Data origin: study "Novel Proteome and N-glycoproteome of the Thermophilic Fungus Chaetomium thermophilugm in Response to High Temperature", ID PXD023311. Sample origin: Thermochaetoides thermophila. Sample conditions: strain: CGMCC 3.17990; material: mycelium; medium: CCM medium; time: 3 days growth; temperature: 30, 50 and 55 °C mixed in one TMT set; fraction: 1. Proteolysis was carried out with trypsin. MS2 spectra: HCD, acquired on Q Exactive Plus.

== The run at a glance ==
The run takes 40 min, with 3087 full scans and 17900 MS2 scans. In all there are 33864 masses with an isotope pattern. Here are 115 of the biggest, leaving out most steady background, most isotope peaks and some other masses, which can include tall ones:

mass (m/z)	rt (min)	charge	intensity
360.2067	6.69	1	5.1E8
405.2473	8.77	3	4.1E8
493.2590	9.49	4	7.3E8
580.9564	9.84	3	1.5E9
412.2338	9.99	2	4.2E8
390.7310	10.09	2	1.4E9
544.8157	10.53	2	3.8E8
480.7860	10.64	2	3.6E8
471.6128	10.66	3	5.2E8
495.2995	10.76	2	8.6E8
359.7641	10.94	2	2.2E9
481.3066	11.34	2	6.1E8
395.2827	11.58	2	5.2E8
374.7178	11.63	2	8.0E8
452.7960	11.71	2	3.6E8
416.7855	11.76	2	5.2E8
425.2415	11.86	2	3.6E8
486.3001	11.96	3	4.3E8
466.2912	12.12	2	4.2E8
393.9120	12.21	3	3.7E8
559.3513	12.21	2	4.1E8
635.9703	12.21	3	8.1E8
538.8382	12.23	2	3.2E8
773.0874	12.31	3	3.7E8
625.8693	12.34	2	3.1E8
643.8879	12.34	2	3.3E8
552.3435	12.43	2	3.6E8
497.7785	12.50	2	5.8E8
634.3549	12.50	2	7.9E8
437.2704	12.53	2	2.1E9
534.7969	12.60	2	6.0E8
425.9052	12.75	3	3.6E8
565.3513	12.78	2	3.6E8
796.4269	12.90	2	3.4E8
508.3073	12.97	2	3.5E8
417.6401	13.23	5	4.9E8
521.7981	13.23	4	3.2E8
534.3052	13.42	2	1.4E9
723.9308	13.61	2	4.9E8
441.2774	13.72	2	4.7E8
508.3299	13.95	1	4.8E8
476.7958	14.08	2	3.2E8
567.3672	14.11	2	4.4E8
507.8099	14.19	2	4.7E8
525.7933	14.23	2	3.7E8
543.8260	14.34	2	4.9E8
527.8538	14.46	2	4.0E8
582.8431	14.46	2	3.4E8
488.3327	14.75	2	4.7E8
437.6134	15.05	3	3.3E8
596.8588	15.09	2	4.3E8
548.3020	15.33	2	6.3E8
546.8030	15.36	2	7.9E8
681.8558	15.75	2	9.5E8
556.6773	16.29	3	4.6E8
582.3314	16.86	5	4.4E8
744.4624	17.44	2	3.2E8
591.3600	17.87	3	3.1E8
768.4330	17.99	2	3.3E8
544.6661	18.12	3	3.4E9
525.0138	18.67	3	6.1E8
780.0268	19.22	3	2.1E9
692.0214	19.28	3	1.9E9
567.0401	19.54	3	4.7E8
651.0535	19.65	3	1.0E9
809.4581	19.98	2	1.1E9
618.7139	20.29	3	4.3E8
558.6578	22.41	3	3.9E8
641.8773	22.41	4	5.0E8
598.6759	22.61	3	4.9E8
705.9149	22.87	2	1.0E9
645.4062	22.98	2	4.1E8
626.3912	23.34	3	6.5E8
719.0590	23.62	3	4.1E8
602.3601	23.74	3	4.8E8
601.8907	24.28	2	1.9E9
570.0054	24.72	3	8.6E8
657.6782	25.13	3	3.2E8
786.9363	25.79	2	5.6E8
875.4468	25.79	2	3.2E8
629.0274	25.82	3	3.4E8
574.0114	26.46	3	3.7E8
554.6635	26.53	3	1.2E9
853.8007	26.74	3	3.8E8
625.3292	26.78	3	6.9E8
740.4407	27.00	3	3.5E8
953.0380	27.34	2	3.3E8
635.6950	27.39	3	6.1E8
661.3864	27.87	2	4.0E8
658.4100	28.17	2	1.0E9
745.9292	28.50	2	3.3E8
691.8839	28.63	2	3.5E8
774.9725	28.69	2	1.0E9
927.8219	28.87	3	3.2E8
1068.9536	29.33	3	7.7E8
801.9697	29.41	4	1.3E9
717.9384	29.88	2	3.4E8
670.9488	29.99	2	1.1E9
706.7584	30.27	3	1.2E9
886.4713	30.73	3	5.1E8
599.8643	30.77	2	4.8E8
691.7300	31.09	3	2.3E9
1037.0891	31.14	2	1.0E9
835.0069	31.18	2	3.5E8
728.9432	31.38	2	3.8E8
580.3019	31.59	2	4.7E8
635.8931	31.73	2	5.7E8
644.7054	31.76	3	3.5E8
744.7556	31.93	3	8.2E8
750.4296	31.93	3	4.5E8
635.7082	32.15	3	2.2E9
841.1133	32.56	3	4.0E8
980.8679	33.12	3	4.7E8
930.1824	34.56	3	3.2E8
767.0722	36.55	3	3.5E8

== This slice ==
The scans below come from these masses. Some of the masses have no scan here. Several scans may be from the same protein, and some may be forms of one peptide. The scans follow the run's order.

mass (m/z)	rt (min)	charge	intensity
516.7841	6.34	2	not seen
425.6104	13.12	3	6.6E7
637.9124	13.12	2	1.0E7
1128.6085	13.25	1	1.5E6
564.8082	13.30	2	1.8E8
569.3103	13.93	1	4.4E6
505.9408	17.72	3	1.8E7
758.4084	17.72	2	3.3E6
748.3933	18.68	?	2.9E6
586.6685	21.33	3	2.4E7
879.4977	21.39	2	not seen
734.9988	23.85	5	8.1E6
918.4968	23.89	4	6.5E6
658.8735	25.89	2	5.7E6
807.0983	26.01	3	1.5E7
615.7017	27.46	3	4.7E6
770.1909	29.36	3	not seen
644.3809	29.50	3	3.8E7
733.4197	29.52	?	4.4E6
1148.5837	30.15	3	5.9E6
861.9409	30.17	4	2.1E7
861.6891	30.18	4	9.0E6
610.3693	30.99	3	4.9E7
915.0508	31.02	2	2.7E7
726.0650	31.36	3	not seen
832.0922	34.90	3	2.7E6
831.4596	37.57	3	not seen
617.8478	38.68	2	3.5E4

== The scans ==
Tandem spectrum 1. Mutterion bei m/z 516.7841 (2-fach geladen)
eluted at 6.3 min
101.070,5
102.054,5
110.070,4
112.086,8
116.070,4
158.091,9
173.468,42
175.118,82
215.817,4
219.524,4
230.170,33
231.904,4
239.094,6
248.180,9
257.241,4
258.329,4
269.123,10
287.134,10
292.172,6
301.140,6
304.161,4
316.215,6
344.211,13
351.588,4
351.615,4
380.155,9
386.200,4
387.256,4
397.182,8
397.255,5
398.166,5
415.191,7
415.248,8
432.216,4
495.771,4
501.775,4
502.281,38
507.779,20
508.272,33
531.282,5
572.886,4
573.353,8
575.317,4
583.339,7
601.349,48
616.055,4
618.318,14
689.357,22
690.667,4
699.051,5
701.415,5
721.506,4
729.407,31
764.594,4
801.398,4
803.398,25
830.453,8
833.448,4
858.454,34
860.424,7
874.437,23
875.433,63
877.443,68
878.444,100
Possible sequences:
* [TMT6plex]-NASVQER, near certain, 99%
What each peak is:
101.070,Imm-Q
102.054,Imm-E
112.086,Imm-R-NH3
158.091,y1-NH3
175.118,y1
230.170,tag ion
287.134,y2-NH3
304.161,y2
316.215,a1
344.211,b1
386.200,internal ASVQ
387.256,a2
415.191,y3-NH3
415.248,b2
432.216,y3
502.281,b3
507.779,precursor-H2O(2+)
508.272,precursor-NH3(2+)
531.282,y4
573.353,a4
583.339,b4-H2O
601.349,b4
618.318,y5
689.357,y6
701.415,a5
729.407,b5
830.453,a6
858.454,b6

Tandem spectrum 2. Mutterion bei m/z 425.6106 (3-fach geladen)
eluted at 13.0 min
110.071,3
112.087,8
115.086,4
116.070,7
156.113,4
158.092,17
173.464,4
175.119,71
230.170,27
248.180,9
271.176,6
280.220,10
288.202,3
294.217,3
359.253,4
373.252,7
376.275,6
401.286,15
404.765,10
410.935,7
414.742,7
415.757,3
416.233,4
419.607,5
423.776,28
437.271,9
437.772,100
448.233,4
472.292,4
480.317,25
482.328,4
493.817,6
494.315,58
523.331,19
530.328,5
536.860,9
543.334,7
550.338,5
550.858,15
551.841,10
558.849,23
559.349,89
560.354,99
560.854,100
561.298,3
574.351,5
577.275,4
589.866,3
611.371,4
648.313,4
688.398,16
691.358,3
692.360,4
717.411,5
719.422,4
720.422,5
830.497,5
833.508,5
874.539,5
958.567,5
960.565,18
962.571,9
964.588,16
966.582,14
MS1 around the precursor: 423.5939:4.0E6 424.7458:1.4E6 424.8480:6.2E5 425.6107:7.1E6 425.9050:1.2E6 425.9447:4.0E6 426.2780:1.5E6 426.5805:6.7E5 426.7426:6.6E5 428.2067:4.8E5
Possible sequences:
* [TMT6plex]-K[TMT6plex]GTELLR, near certain, 99%
What each peak is:
112.087,Imm-R-NH3
158.092,y1-NH3
175.119,y1
230.170,tag ion
271.176,y2-NH3
288.202,y2
294.217,b1(2+)
373.252,b3(2+)
401.286,y3
419.607,precursor-H2O(3+)
437.772,b4(2+)
494.315,b5(2+)
530.328,y4
550.858,b6(2+)
688.398,y6
874.539,b4

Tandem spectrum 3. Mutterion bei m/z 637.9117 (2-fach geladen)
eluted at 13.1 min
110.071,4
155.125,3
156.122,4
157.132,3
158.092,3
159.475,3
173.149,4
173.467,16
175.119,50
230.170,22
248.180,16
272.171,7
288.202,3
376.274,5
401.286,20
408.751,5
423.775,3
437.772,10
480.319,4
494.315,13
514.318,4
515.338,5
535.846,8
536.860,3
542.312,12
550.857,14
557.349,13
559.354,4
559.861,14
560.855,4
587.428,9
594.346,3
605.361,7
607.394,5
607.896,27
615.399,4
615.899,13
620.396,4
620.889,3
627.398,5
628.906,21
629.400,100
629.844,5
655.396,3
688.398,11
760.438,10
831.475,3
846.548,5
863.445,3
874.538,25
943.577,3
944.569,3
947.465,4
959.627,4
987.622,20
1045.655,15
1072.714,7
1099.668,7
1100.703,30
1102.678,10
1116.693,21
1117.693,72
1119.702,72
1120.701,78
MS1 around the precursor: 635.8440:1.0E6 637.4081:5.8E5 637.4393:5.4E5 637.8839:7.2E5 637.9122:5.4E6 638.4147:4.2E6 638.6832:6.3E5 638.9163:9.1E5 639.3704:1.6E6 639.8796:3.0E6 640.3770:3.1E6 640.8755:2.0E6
Same neutral mass as scan 2, in a different charge state and at about the same time. Shared peaks include scan 2's b4, b4(2+), b5(2+), b6(2+), y1, y2, y3 and y6.
Possible sequences:
* [TMT6plex]-K[TMT6plex]GTELLR, very likely, 90%
What each peak is:
158.092,y1-NH3
175.119,y1
230.170,tag ion
288.202,y2
401.286,y3
437.772,b4(2+)
494.315,b5(2+)
550.857,b6(2+)
587.428,b1
628.906,precursor-H2O(2+)
629.400,precursor-NH3(2+)
688.398,y6
846.548,a4
874.538,b4
959.627,a5
987.622,b5
1072.714,a6
1100.703,b6

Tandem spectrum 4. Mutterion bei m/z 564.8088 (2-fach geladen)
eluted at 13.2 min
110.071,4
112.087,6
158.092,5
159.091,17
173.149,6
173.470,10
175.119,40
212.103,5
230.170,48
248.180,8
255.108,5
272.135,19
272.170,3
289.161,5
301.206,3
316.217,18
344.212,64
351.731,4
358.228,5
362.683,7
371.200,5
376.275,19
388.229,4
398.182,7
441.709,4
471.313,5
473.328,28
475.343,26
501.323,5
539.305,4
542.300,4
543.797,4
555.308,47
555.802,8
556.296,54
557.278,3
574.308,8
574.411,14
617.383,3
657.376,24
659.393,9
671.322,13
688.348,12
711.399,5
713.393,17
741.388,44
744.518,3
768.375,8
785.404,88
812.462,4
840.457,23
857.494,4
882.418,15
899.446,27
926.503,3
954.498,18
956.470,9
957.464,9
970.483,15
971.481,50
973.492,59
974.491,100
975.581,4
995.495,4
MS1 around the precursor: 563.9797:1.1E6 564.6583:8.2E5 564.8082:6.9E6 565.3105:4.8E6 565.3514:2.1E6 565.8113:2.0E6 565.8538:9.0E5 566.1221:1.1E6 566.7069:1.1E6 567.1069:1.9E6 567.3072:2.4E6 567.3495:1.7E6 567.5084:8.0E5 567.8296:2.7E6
Possible sequences:
* [TMT6plex]-NPNWVNR, near certain, 99%
What each peak is:
112.087,Imm-R-NH3
158.092,y1-NH3
159.091,Imm-W
175.119,y1
212.103,internal PN
230.170,tag ion
272.135,y2-NH3
289.161,y2
316.217,a1
344.212,b1
371.200,y3-NH3
388.229,y3
398.182,internal PNW
555.308,b3
555.802,precursor-H2O(2+)
556.296,precursor-NH3(2+)
557.278,y4-NH3
574.308,y4
671.322,y5-NH3
688.348,y5
713.393,a4
741.388,b4
768.375,y6-NH3
785.404,y6
812.462,a5
840.457,b5
926.503,a6
954.498,b6

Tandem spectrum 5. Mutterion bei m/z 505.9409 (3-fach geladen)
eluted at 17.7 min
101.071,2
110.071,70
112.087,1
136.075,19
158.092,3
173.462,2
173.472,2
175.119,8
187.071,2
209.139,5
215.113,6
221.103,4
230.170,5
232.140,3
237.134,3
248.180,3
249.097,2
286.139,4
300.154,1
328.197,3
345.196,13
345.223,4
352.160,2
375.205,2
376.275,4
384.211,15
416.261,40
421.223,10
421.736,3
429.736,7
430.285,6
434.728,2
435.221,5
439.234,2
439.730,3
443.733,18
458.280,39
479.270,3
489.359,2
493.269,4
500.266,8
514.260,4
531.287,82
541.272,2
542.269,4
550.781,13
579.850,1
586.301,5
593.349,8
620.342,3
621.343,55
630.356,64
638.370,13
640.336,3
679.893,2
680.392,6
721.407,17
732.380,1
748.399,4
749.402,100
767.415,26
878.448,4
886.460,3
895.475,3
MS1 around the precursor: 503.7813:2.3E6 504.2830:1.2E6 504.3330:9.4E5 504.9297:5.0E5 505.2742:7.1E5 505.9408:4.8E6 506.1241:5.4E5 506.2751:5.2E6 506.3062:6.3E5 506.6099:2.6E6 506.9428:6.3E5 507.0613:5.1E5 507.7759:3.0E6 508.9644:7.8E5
Possible sequences:
* [TMT6plex]-DLYQHVDALGR, near certain, 99%
What each peak is:
101.071,Imm-Q
110.071,Imm-H
112.087,Imm-R-NH3
136.075,Imm-Y
158.092,y1-NH3
175.119,y1
187.071,internal DA
209.139,internal HV-CO
215.113,y2-NH3
230.170,tag ion
232.140,y2
237.134,internal HV
286.139,internal VDA
300.154,internal DAL
328.197,y3-NH3
345.196,b1
345.223,y3
352.160,internal HVD
375.205,y7-H2O(2+)
384.211,y7(2+)
416.261,y4
430.285,a2
434.728,b5-H2O(2+)
435.221,b5-NH3(2+)
439.234,y8-H2O(2+)
439.730,y8-NH3(2+)
443.733,b5(2+)
458.280,b2
493.269,b6(2+)
500.266,precursor-NH3(3+)
514.260,y5-NH3
531.287,y5
542.269,b7-NH3(2+)
550.781,b7(2+)
586.301,b8(2+)
593.349,a3
621.343,b3
630.356,y6
721.407,a4
732.380,b4-NH3
749.402,b4
767.415,y7
878.448,y8-NH3
886.460,b5
895.475,y8

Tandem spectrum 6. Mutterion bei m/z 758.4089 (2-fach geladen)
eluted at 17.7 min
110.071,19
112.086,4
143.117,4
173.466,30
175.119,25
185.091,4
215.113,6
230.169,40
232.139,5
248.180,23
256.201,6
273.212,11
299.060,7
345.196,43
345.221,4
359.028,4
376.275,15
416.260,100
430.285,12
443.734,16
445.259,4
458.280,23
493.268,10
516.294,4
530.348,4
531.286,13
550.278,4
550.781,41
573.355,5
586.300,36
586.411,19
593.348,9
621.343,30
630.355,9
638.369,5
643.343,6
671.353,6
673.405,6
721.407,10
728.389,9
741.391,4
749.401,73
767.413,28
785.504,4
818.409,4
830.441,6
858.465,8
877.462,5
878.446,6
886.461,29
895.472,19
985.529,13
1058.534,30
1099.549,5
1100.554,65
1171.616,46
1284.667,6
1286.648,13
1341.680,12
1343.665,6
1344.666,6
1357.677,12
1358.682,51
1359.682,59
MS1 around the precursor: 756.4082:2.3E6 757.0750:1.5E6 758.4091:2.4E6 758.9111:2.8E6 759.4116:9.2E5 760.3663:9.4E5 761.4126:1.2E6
The same neutral mass as scan 5, in a different charge state and at about the same time. The peaks in common include that scan's y1, y2, y3, y4, y5, y6, y7 and y8.
Possible sequences:
* [TMT6plex]-DLYQHVDALGR, near certain, 99%
What each peak is:
110.071,Imm-H
112.086,Imm-R-NH3
175.119,y1
215.113,y2-NH3
230.169,tag ion
232.139,y2
345.196,b1
345.221,y3
416.260,y4
430.285,a2
443.734,b5(2+)
458.280,b2
493.268,b6(2+)
531.286,y5
550.781,b7(2+)
586.300,b8(2+)
593.348,a3
621.343,b3
630.355,y6
671.353,b10(2+)
721.407,a4
749.401,b4
767.413,y7
858.465,a5
877.462,y8-H2O
878.446,y8-NH3
886.461,b5
895.472,y8
985.529,b6
1058.534,y9
1100.554,b7
1284.667,b9

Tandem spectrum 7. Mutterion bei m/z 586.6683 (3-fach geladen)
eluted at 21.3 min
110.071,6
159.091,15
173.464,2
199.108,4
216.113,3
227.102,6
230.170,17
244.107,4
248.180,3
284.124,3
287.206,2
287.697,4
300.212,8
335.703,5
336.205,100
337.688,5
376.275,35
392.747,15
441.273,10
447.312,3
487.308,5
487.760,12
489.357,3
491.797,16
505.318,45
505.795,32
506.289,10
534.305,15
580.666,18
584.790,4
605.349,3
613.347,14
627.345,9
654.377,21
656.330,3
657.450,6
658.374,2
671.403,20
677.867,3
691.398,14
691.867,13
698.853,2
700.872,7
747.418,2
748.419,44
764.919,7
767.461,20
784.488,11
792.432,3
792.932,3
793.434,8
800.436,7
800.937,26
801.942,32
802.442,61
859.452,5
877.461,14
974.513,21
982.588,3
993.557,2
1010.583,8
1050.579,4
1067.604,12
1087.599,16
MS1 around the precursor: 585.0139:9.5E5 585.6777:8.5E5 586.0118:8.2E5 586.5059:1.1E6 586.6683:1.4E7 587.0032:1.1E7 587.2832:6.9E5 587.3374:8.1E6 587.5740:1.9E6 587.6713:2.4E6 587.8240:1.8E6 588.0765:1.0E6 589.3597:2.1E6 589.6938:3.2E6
Possible sequences:
* [TMT6plex]-LRGDLPEGWEK[TMT6plex], near certain, 99%
What each peak is:
159.091,Imm-W
199.108,internal PE-CO
216.113,internal GW-CO
227.102,internal PE
230.170,tag ion
244.107,internal GW
284.124,internal PEG
336.205,b4(2+)
337.688,y3-NH3(2+)
376.275,y1
392.747,b5(2+)
441.273,b6(2+)
487.308,y2-H2O
487.760,y6(2+)
505.318,y2
505.795,b7(2+)
534.305,b8(2+)
580.666,precursor-H2O(3+)
627.345,b9(2+)
654.377,b4-NH3
671.403,b4
691.398,y3
691.867,b10(2+)
748.419,y4
767.461,b5-NH3
784.488,b5
859.452,y5-H2O
877.461,y5
974.513,y6
982.588,a7
993.557,b7-NH3
1010.583,b7
1050.579,b8-NH3
1067.604,b8
1087.599,y7

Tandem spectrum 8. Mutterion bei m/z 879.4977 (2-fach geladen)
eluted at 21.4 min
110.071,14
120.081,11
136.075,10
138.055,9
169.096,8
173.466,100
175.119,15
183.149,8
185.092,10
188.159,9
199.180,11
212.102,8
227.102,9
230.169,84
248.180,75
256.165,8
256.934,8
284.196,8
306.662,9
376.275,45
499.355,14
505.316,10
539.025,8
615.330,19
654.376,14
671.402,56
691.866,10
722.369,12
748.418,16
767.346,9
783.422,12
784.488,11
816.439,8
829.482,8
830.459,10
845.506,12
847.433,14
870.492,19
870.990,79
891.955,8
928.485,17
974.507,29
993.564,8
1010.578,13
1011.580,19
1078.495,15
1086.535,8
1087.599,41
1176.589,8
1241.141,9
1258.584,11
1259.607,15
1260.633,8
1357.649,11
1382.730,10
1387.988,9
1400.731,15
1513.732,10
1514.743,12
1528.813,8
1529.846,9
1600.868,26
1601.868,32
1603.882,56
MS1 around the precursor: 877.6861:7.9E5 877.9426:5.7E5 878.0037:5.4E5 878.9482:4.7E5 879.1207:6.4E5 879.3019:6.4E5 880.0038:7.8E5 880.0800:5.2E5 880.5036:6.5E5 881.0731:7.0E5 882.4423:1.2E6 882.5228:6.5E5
Same neutral mass as scan 7, at another charge and at about the same time. The peaks in common include scan 7's b5, b7, b10(2+), y1, y2, y4, y6 and y7.
Possible sequences:
* [TMT6plex]-LRGDLPEGWEK[TMT6plex], near certain, 99%
What each peak is:
230.169,tag ion
376.275,y1
499.355,b2
505.316,y2
654.376,b4-NH3
671.402,b4
691.866,b10(2+)
748.418,y4
784.488,b5
870.492,precursor-H2O(2+)
870.990,precursor-NH3(2+)
974.507,y6
993.564,b7-NH3
1010.578,b7
1087.599,y7
1382.730,b10

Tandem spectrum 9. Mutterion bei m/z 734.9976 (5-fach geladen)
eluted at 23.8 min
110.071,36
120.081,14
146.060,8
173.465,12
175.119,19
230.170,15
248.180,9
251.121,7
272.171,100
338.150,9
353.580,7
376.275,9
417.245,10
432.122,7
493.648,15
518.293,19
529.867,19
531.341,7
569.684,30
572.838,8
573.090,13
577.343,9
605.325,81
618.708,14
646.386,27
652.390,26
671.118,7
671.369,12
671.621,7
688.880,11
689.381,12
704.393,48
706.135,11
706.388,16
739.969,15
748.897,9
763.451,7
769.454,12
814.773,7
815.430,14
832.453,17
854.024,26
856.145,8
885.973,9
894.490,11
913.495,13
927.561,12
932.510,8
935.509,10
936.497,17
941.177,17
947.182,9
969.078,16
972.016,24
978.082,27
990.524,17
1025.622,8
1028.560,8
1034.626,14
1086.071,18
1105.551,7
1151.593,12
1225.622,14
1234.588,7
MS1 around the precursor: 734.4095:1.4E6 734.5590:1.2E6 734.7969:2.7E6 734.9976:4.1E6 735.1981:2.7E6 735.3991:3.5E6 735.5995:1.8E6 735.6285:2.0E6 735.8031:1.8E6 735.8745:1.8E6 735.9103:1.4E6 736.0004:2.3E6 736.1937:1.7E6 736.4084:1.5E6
Possible sequences:
* [TMT6plex]-NK[TMT6plex]K[TMT6plex]PPPEIDFTIHTMEDGTQVSTLER, near certain, 99%
What each peak is:
110.071,Imm-H
120.081,Imm-F
175.119,y1
230.170,tag ion
353.580,b3(3+)
417.245,y3
493.648,b7(3+)
518.293,y4
529.867,b3(2+)
531.341,b8(3+)
569.684,b9(3+)
605.325,y5
618.708,b10(3+)
652.390,b11(3+)
704.393,y6
739.969,b7(2+)
769.454,b14(3+)
815.430,y7-NH3
832.453,y7
854.024,b9(2+)
856.145,b16(3+)
894.490,b17(3+)
913.495,b18(3+)
927.561,b10(2+)
947.182,b19(3+)
969.078,b11-H2O(2+)
978.082,b11(2+)
990.524,y9
1025.622,b12-H2O(2+)
1034.626,b12(2+)
1105.551,y10
1234.588,y11

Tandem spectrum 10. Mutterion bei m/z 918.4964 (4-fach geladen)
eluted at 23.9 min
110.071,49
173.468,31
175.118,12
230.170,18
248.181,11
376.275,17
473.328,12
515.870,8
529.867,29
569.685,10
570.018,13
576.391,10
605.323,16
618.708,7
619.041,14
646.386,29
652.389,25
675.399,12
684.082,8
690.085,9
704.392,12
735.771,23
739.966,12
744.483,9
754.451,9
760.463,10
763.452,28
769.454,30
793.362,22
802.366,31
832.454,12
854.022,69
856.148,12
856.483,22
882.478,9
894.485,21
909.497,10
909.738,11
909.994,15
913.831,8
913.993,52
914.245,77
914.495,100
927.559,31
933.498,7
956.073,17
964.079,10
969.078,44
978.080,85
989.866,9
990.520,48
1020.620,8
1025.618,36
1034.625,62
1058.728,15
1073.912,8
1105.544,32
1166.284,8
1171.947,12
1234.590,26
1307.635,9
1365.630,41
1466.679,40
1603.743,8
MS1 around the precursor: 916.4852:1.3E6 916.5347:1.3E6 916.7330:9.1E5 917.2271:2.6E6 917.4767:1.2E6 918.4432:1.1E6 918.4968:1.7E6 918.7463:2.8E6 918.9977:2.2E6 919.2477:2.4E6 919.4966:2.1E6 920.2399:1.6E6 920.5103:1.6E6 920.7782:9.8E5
The same neutral mass as scan 9, in a different charge state and at about the same time. The peaks in common include scan 9's b17(3+), y1, y5, y6, y7, y9, y10 and y11.
Possible sequences:
* [TMT6plex]-NK[TMT6plex]K[TMT6plex]PPPEIDFTIHTMEDGTQVSTLER, near certain, 99%
What each peak is:
110.071,Imm-H
175.118,y1
230.170,tag ion
529.867,b3(2+)
569.685,b9(3+)
570.018,b9(3+) 13C
605.323,y5
618.708,b10(3+)
619.041,b10(3+) 13C
652.389,b11(3+)
690.085,b12(3+)
704.392,y6
735.771,b13(3+)
739.966,b7(2+)
769.454,b14(3+)
793.362,y14-H2O(2+)
802.366,y14(2+)
832.454,y7
854.022,b9(2+)
856.148,b16(3+)
856.483,b16(3+) 13C
894.485,b17(3+)
913.993,precursor-H2O(4+)
914.245,precursor-NH3(4+)
914.495,precursor-NH3(4+) 13C
927.559,b10(2+)
933.498,y8
969.078,b11-H2O(2+)
978.080,b11(2+)
989.866,b20(3+)
990.520,y9
1025.618,b12-H2O(2+)
1034.625,b12(2+)
1058.728,b3
1105.544,y10
1166.284,b25(3+)
1234.590,y11
1365.630,y12
1466.679,y13
1603.743,y14

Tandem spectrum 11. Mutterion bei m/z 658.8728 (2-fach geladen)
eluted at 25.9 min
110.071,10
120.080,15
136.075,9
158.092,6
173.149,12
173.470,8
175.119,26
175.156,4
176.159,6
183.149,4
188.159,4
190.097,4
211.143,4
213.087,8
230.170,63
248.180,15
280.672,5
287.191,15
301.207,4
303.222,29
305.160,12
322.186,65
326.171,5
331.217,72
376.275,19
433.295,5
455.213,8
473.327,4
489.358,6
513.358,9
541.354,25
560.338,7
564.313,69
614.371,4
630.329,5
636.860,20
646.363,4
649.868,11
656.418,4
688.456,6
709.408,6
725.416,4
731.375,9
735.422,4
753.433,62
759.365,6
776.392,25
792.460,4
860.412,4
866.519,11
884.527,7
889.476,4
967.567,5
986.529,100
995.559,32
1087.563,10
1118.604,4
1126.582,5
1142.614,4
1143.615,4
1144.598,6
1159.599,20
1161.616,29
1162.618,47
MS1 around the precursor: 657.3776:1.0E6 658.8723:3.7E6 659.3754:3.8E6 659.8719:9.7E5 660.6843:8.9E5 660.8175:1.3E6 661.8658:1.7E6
Possible sequences:
* [TMT6plex]-TPLPDIEFR, near certain, 99%
What each peak is:
120.080,Imm-F
158.092,y1-NH3
175.119,y1
183.149,internal PL-CO
211.143,internal PL
213.087,internal PD
230.170,tag ion
303.222,a1
305.160,y2-NH3
322.186,y2
326.171,internal LPD
331.217,b1
455.213,internal PDIE
513.358,a3
541.354,b3
564.313,y4
649.868,precursor-H2O(2+)
735.422,b5-H2O
753.433,b5
759.365,y6-NH3
776.392,y6
866.519,b6
889.476,y7
967.567,a7
986.529,y8
995.559,b7

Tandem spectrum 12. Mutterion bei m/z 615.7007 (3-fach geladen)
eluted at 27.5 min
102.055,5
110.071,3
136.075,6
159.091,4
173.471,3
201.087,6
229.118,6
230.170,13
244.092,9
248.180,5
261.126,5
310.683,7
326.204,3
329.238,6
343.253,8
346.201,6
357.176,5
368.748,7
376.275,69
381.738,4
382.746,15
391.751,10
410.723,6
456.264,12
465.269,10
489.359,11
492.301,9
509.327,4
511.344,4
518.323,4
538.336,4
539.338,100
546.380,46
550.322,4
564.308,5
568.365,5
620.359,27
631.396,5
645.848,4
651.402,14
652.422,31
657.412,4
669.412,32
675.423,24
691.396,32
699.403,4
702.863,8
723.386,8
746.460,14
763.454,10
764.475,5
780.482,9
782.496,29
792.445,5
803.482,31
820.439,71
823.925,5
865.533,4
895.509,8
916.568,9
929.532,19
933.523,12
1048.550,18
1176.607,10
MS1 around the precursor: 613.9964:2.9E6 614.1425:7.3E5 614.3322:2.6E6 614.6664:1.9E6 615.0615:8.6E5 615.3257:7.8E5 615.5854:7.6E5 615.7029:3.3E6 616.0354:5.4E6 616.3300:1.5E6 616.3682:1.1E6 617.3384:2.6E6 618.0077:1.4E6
Possible sequences:
* [TMT6plex]-LPAGTLM[Oxidation]LGAEGIK[TMT6plex], near certain, 99%
What each peak is:
102.055,Imm-E
230.170,tag ion
343.253,b1
376.275,y1
489.359,y2
511.344,b3
546.380,y3
568.365,b4
651.402,b5-H2O
657.412,y4-H2O
669.412,b5
675.423,y4
746.460,y5
782.496,b6
803.482,y6
865.533,b7-CH4SO
916.568,y7
929.532,b7

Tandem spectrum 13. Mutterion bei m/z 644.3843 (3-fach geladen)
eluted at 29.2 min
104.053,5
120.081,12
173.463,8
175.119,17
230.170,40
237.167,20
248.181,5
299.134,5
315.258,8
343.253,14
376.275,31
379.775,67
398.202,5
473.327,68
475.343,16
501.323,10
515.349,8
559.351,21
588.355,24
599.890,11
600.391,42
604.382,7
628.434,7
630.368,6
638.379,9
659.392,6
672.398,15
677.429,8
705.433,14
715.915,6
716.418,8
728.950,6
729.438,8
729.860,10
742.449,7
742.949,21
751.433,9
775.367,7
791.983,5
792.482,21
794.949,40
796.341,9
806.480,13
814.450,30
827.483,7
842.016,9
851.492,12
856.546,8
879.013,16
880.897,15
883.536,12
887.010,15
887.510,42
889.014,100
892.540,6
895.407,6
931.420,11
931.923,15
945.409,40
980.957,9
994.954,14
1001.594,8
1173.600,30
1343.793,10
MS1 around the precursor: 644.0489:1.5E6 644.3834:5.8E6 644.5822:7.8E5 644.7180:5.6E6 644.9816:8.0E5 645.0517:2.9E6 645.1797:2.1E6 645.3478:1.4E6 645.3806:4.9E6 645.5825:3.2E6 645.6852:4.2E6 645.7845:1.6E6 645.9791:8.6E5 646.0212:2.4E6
Possible sequences:
* [TMT6plex]-LSASPEMLDLLK[TMT6plex]R, near certain, 99%
What each peak is:
104.053,Imm-M
175.119,y1
230.170,tag ion
315.258,a1
343.253,b1
379.775,y4(2+)
473.327,a3
501.323,b3
515.349,y2-NH3
559.351,y7(2+)
588.355,b4
628.434,y3-NH3
638.379,precursor-H2O(3+)
672.398,y9(2+)
715.915,y10(2+)
716.418,y10(2+) 13C
751.433,y11(2+)
794.949,y12(2+)
814.450,b6
856.546,y5-NH3
879.013,b12(2+)
1173.600,b9
1343.793,y9

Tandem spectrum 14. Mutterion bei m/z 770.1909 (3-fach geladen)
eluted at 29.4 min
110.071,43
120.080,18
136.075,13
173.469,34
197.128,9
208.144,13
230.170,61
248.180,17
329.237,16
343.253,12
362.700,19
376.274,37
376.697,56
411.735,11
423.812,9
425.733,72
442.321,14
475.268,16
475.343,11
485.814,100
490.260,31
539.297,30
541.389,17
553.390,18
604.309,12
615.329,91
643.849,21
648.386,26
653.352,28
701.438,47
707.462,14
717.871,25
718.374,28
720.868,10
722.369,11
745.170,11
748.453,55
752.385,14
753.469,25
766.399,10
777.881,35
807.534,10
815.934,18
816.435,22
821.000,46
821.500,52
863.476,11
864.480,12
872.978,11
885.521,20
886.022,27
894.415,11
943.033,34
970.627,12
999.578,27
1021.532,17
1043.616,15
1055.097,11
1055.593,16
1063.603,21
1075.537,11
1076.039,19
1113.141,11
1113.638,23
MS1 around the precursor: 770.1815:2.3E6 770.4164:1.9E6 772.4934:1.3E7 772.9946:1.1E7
Possible sequences: no reliable match

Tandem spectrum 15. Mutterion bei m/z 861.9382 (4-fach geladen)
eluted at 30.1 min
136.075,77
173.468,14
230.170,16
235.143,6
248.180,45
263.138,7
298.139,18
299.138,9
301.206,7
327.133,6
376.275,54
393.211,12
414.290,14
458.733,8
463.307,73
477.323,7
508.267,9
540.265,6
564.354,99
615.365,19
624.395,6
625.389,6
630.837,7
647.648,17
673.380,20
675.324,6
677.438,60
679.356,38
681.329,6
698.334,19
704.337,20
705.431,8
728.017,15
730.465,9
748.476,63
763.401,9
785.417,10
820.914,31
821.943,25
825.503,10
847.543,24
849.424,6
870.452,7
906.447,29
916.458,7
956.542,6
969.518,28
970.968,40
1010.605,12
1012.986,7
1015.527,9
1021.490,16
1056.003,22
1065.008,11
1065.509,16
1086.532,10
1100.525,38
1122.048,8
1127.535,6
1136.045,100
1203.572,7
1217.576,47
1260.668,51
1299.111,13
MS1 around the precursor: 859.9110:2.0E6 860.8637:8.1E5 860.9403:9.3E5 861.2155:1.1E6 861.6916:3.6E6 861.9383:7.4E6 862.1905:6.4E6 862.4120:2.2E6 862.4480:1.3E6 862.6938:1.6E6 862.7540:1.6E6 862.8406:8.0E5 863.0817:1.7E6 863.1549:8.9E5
Possible sequences:
* [TMT6plex]-ALPNC[Carbamidomethyl]MVWRPADGNETSAAYYVALTSK[TMT6plex] as its M+1 isotope, near certain, 99%
What each peak is:
136.075,Imm-Y
230.170,tag ion
235.143,internal YV-CO
263.138,internal YV
299.138,internal YY-CO
301.206,b1
327.133,internal YY
376.275,y1
414.290,b2
463.307,y2
564.354,y3
625.389,b4
677.438,y4
679.356,b9(2+)
730.465,y5-H2O
748.476,y5
763.401,b11(2+)
785.417,b5
820.914,b12(2+)
847.543,y6
849.424,b13(2+)
906.447,b14(2+)
916.458,b6
970.968,b15(2+)
1010.605,y7
1012.986,b16-NH3(2+)
1015.527,b7
1021.490,b16(2+)
1056.003,b17-H2O(2+)
1065.008,b17(2+)
1065.509,b17(2+) 13C
1100.525,b18(2+)
1127.535,b19-NH3(2+)
1136.045,b19(2+)
1217.576,b20(2+)
1299.111,b21(2+)

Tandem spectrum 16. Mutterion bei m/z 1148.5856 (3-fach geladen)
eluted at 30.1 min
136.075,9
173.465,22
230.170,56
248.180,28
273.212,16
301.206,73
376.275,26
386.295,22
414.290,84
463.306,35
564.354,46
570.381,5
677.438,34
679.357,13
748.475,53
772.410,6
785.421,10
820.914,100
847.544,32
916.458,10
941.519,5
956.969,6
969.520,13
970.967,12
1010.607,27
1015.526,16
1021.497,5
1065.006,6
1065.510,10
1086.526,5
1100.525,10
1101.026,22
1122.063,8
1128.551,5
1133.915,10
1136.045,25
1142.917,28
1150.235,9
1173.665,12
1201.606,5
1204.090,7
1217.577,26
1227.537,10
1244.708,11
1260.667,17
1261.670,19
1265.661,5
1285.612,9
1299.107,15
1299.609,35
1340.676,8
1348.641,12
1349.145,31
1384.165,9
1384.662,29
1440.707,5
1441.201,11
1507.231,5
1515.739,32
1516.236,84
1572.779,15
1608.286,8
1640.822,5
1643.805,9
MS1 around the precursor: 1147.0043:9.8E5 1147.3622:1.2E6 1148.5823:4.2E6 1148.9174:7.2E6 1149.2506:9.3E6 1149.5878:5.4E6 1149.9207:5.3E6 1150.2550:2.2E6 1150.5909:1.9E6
Possible sequences:
* [TMT6plex]-ALPNC[Carbamidomethyl]MVWRPADGNETSAAYYVALTSK[TMT6plex], near certain, 99%
What each peak is:
136.075,Imm-Y
230.170,tag ion
273.212,a1
301.206,b1
376.275,y1
386.295,a2
414.290,b2
463.306,y2
564.354,y3
677.438,y4
679.357,b9(2+)
748.475,y5
785.421,b5
820.914,b12(2+)
847.544,y6
916.458,b6
970.967,b15(2+)
1010.607,y7
1015.526,b7
1021.497,b16(2+)
1065.006,b17(2+)
1065.510,b17(2+) 13C
1100.525,b18(2+)
1101.026,b18(2+) 13C
1136.045,b19(2+)
1142.917,precursor-NH3(3+)
1173.665,y8
1201.606,b8
1217.577,b20(2+)
1244.708,y9
1299.107,b21(2+)
1299.609,b21(2+) 13C
1340.676,b9-NH3
1348.641,b22(2+)
1349.145,b22(2+) 13C
1384.165,b23(2+)
1384.662,b23(2+) 13C
1440.707,b24(2+)
1441.201,b24(2+) 13C
1507.231,y25-NH3(2+)
1515.739,y25(2+)
1516.236,y25(2+) 13C
1640.822,b12

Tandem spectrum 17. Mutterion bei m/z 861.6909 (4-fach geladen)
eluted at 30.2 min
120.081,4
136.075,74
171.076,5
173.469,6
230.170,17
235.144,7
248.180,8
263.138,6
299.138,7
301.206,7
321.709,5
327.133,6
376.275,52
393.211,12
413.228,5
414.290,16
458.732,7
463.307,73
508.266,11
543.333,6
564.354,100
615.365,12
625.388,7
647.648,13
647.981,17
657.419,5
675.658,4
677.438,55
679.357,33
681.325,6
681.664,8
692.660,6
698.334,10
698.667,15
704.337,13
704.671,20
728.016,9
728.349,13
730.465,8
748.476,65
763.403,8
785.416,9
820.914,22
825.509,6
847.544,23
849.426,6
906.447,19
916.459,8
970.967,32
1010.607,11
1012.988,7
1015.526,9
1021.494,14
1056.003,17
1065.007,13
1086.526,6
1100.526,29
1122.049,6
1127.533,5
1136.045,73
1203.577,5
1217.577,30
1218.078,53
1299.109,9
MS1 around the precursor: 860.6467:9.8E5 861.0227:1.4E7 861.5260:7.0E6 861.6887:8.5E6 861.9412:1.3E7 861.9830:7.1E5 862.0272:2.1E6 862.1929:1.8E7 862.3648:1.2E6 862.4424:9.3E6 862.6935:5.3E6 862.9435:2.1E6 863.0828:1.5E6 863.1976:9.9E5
Same neutral mass as scan 16, in a different charge state and at about the same time. Recurring here: that scan's b21(2+), y1, y2, y3, y4, y5, y6 and y7.
Possible sequences:
* [TMT6plex]-ALPNC[Carbamidomethyl]MVWRPADGNETSAAYYVALTSK[TMT6plex], near certain, 99%
What each peak is:
136.075,Imm-Y
230.170,tag ion
235.144,internal YV-CO
263.138,internal YV
299.138,internal YY-CO
301.206,b1
327.133,internal YY
376.275,y1
414.290,b2
463.307,y2
564.354,y3
625.388,b4
677.438,y4
679.357,b9(2+)
730.465,y5-H2O
748.476,y5
763.403,b11(2+)
785.416,b5
820.914,b12(2+)
847.544,y6
849.426,b13(2+)
906.447,b14(2+)
916.459,b6
970.967,b15(2+)
1010.607,y7
1015.526,b7
1021.494,b16(2+)
1056.003,b17-H2O(2+)
1065.007,b17(2+)
1100.526,b18(2+)
1127.533,b19-NH3(2+)
1136.045,b19(2+)
1217.577,b20(2+)
1218.078,b20(2+) 13C
1299.109,b21(2+)

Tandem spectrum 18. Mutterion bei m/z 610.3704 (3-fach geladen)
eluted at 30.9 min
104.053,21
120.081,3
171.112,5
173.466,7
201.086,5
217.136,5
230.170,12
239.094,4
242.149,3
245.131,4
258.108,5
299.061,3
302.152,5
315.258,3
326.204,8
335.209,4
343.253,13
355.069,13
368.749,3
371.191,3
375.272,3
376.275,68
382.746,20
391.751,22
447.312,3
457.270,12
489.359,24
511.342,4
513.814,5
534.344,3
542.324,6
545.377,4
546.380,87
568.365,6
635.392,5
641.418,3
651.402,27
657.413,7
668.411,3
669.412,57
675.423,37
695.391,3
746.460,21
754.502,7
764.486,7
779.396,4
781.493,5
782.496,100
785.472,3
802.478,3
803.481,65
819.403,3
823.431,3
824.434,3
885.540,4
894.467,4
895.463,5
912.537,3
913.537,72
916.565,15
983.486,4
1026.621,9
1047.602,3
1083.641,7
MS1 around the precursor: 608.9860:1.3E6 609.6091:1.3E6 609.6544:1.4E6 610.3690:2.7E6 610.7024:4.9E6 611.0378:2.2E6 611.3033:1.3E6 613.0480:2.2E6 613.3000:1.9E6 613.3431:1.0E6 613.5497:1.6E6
Against scan 12, the neutral mass is about 15.99 Da lighter. Recurring here: that scan's b6, y1, y2, y3, y4, y5, y6 and y7. Shifted by that mass: that scan's b7 to 913.537.
Possible sequences:
* [TMT6plex]-LPAGTLMLGAEGIK[TMT6plex], near certain, 99%
What each peak is:
104.053,Imm-M
171.112,internal LG
201.086,internal AE
217.136,internal LM-CO
230.170,tag ion
242.149,internal LGA
245.131,internal LM
258.108,internal GAE
302.152,internal MLG
315.258,a1
343.253,b1
371.191,internal LGAE
376.275,y1
489.359,y2
511.342,b3
546.380,y3
568.365,b4
641.418,a5
651.402,b5-H2O
657.413,y4-H2O
669.412,b5
675.423,y4
746.460,y5
754.502,a6
764.486,b6-H2O
782.496,b6
785.472,y6-H2O
803.481,y6
885.540,a7
913.537,b7
916.565,y7
1026.621,b8
1047.602,y8
1083.641,b9

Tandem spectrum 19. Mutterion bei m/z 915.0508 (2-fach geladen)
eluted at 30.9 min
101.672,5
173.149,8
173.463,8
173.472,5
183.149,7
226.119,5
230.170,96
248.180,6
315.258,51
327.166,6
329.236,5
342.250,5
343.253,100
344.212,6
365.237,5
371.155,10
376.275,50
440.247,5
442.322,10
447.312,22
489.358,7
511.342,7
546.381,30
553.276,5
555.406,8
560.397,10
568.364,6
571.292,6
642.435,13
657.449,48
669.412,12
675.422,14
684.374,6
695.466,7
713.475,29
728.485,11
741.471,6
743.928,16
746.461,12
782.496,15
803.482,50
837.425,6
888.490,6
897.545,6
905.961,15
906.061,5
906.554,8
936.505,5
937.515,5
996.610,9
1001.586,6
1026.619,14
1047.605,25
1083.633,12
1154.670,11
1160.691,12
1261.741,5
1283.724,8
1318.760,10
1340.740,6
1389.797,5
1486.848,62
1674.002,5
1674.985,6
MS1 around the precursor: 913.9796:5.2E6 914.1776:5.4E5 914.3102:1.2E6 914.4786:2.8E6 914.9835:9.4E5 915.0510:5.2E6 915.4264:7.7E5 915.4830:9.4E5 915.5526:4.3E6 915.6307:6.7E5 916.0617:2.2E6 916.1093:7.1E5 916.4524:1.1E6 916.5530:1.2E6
The same neutral mass as scan 18, in a different charge state and at about the same time. Shared peaks include that scan's b9, y1, y2, y3, y4, y5, y6 and y8.
Possible sequences:
* [TMT6plex]-LPAGTLMLGAEGIK[TMT6plex], near certain, 99%
What each peak is:
226.119,internal PAG
230.170,tag ion
315.258,a1
327.166,internal PAGT
343.253,b1
376.275,y1
440.247,internal PAGTL
489.358,y2
511.342,b3
546.381,y3
568.364,b4
571.292,internal PAGTLM
669.412,b5
675.422,y4
743.928,y13(2+)
746.461,y5
782.496,b6
803.482,y6
1026.619,b8
1047.605,y8
1083.633,b9
1154.670,b10
1160.691,y9
1261.741,y10
1283.724,b11
1318.760,y11
1340.740,b12
1389.797,y12
1486.848,y13

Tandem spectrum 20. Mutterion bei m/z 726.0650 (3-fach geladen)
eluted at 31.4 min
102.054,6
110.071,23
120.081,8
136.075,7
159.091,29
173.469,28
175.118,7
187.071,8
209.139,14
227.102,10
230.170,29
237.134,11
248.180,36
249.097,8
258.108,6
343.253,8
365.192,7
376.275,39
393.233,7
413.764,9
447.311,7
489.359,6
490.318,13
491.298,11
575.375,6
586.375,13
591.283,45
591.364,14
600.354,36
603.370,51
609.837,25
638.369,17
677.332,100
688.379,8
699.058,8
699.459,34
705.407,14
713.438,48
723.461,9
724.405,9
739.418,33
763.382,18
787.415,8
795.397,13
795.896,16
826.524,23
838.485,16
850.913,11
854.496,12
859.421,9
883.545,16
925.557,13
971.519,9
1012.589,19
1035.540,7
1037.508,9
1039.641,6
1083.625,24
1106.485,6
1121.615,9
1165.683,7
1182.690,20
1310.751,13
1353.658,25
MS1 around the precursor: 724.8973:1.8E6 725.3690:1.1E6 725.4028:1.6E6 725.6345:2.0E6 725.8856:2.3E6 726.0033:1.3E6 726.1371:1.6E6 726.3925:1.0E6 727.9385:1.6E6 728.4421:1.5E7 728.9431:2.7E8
Possible sequences:
* [TMT6plex]-YPIPPGPGGSWVTFDK[TMT6plex], near certain, 98%
What each peak is:
120.081,Imm-F
136.075,Imm-Y
159.091,Imm-W
230.170,tag ion
376.275,y1
393.233,b1
491.298,y2
575.375,a3
603.370,b3
638.369,y3
739.418,y4
787.415,y13(2+)
838.485,y5
854.496,b6

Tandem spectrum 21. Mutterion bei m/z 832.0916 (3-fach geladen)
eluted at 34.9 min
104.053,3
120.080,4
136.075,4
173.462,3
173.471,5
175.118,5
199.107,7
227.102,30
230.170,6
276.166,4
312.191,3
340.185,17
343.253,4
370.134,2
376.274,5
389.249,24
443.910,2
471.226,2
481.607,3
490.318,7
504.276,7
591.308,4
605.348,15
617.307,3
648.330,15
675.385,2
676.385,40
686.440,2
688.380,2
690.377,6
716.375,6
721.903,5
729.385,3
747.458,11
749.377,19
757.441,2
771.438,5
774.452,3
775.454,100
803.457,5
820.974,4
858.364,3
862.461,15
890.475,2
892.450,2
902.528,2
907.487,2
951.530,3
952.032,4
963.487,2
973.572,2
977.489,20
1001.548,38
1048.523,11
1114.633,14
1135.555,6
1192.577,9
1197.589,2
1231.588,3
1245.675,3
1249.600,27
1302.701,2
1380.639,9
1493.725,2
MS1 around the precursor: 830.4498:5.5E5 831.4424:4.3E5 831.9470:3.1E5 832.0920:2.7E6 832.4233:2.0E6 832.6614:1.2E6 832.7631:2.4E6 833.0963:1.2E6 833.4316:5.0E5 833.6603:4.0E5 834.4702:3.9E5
Possible sequences:
* [TMT6plex]-IFDAVPELMGGSADLTGSN[Deamidated]LTR, near certain, 99%
What each peak is:
104.053,Imm-M
120.080,Imm-F
175.118,y1
199.107,internal PE-CO
227.102,internal PE
230.170,tag ion
276.166,y2
340.185,internal PEL
343.253,b1
389.249,y3
471.226,internal PELM
490.318,b2
504.276,y4
591.308,y5
605.348,b3
648.330,y6
676.385,b4
747.458,a5
749.377,y7
757.441,b5-H2O
775.454,b5
862.461,y8
977.489,y9
1001.548,b7
1048.523,y10
1114.633,b8
1135.555,y11
1192.577,y12
1231.588,y13-H2O
1245.675,b9
1249.600,y13
1302.701,b10
1380.639,y14
1493.725,y15

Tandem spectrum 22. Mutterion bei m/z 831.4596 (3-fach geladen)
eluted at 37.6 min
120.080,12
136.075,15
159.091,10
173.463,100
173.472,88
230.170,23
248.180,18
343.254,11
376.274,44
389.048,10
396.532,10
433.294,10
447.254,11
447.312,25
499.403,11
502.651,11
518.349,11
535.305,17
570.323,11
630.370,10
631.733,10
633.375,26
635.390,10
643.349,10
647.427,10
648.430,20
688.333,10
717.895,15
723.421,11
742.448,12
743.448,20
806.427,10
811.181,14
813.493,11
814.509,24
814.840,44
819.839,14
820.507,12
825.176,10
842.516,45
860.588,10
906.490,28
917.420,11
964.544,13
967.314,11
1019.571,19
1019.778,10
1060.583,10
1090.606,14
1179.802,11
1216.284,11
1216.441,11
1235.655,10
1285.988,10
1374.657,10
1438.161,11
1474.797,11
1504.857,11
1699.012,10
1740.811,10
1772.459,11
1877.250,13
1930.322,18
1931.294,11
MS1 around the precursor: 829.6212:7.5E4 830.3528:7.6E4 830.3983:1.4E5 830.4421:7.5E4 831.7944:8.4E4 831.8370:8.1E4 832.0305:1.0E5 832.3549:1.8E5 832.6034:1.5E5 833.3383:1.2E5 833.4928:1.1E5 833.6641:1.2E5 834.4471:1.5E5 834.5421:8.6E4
Possible sequences:
* [TMT6plex]-ADITLVSTGSEVAIC[Carbamidomethyl]IDAAK[TMT6plex], near certain, 99%
What each peak is:
230.170,tag ion
376.274,y1
447.312,y2
518.349,y3
630.370,b4
633.375,y4
743.448,b5
842.516,b6
906.490,y6
1019.571,y7
1090.606,y8

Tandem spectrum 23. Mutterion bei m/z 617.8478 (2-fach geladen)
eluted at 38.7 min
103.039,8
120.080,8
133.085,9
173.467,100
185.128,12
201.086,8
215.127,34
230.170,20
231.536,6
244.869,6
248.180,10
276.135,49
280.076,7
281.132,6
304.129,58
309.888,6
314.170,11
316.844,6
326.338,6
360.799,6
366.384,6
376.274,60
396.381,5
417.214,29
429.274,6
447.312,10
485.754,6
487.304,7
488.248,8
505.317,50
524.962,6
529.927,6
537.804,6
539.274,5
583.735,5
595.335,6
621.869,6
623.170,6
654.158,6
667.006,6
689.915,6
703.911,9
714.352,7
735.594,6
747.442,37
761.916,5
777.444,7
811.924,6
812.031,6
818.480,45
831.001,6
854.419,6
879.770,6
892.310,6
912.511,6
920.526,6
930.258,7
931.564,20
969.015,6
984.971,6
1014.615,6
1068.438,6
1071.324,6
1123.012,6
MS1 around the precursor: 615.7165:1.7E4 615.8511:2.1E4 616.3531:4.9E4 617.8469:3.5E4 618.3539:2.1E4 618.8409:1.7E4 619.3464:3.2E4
Possible sequences: unassigned

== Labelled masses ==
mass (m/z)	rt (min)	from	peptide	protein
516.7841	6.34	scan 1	[TMT6plex]-NASVQER	Phosphomannomutase (G0SBJ8)
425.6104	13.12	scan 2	[TMT6plex]-K[TMT6plex]GTELLR	Serine/threonine-protein phosphatase (G0SGT5)
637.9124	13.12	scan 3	[TMT6plex]-K[TMT6plex]GTELLR	Serine/threonine-protein phosphatase (G0SGT5)
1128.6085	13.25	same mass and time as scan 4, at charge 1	[TMT6plex]-NPNWVNR	Transketolase (G0SGL7)
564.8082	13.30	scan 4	[TMT6plex]-NPNWVNR	Transketolase (G0SGL7)
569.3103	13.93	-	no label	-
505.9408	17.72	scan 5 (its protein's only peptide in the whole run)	[TMT6plex]-DLYQHVDALGR	Amine oxidase domain-containing protein (G0SCL6) (rests on one peptide)
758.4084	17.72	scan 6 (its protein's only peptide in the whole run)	[TMT6plex]-DLYQHVDALGR	Amine oxidase domain-containing protein (G0SCL6) (rests on one peptide)
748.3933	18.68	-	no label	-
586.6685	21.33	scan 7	[TMT6plex]-LRGDLPEGWEK[TMT6plex]	Transketolase (G0SGL7)
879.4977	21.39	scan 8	[TMT6plex]-LRGDLPEGWEK[TMT6plex]	Transketolase (G0SGL7)
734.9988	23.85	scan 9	[TMT6plex]-NK[TMT6plex]K[TMT6plex]PPPEIDFTIHTMEDGTQVSTLER	Serine/threonine-protein phosphatase (G0SGT5)
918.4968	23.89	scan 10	[TMT6plex]-NK[TMT6plex]K[TMT6plex]PPPEIDFTIHTMEDGTQVSTLER	Serine/threonine-protein phosphatase (G0SGT5)
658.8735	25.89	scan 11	[TMT6plex]-TPLPDIEFR	Uncharacterized protein (G0RY33)
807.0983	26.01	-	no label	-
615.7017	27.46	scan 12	[TMT6plex]-LPAGTLM[Oxidation]LGAEGIK[TMT6plex]	Serine/threonine-protein phosphatase (G0SGT5)
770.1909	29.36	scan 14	no label	-
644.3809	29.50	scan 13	[TMT6plex]-LSASPEMLDLLK[TMT6plex]R	Phosphomannomutase (G0SBJ8)
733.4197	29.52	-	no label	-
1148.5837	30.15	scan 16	[TMT6plex]-ALPNC[Carbamidomethyl]MVWRPADGNETSAAYYVALTSK[TMT6plex]	Transketolase (G0SGL7)
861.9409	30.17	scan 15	[TMT6plex]-ALPNC[Carbamidomethyl]MVWRPADGNETSAAYYVALTSK[TMT6plex] as its M+1 isotope	Transketolase (G0SGL7)
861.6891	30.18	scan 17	[TMT6plex]-ALPNC[Carbamidomethyl]MVWRPADGNETSAAYYVALTSK[TMT6plex]	Transketolase (G0SGL7)
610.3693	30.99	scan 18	[TMT6plex]-LPAGTLMLGAEGIK[TMT6plex]	Serine/threonine-protein phosphatase (G0SGT5)
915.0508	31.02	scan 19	[TMT6plex]-LPAGTLMLGAEGIK[TMT6plex]	Serine/threonine-protein phosphatase (G0SGT5)
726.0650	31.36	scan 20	[TMT6plex]-YPIPPGPGGSWVTFDK[TMT6plex]	Uncharacterized protein (G0RY33)
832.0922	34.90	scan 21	[TMT6plex]-IFDAVPELMGGSADLTGSN[Deamidated]LTR	Transketolase (G0SGL7)
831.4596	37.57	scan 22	[TMT6plex]-ADITLVSTGSEVAIC[Carbamidomethyl]IDAAK[TMT6plex]	Transketolase (G0SGL7)
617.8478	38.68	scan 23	no label	-

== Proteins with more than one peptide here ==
- Scans 1 and 13: 2 peptides of Phosphomannomutase (CTHT_0053830, G0SBJ8, Chaetomium thermophilum). These scans cover residues 31-43 and 147-153 of its 266 residues.
- Scans 2, 3, 9, 10, 12, 18 and 19: 3 peptides of Serine/threonine-protein phosphatase (CTHT_0067500, G0SGT5, Chaetomium thermophilum). These scans cover residues 29-54, 108-114 and 489-502 of its 562 residues.
- Scans 4, 7, 8, 15, 16, 17, 21 and 22: 5 peptides of Transketolase (CTHT_0066780, G0SGL7, Chaetomium thermophilum). These scans cover residues 54-60, 334-344, 369-390, 491-517 and 554-573 of its 686 residues.
- Scans 11 and 20: 2 peptides of Uncharacterized protein (CTHT_0005230, G0RY33, Chaetomium thermophilum). These scans cover residues 293-308 and 606-614 of its 769 residues.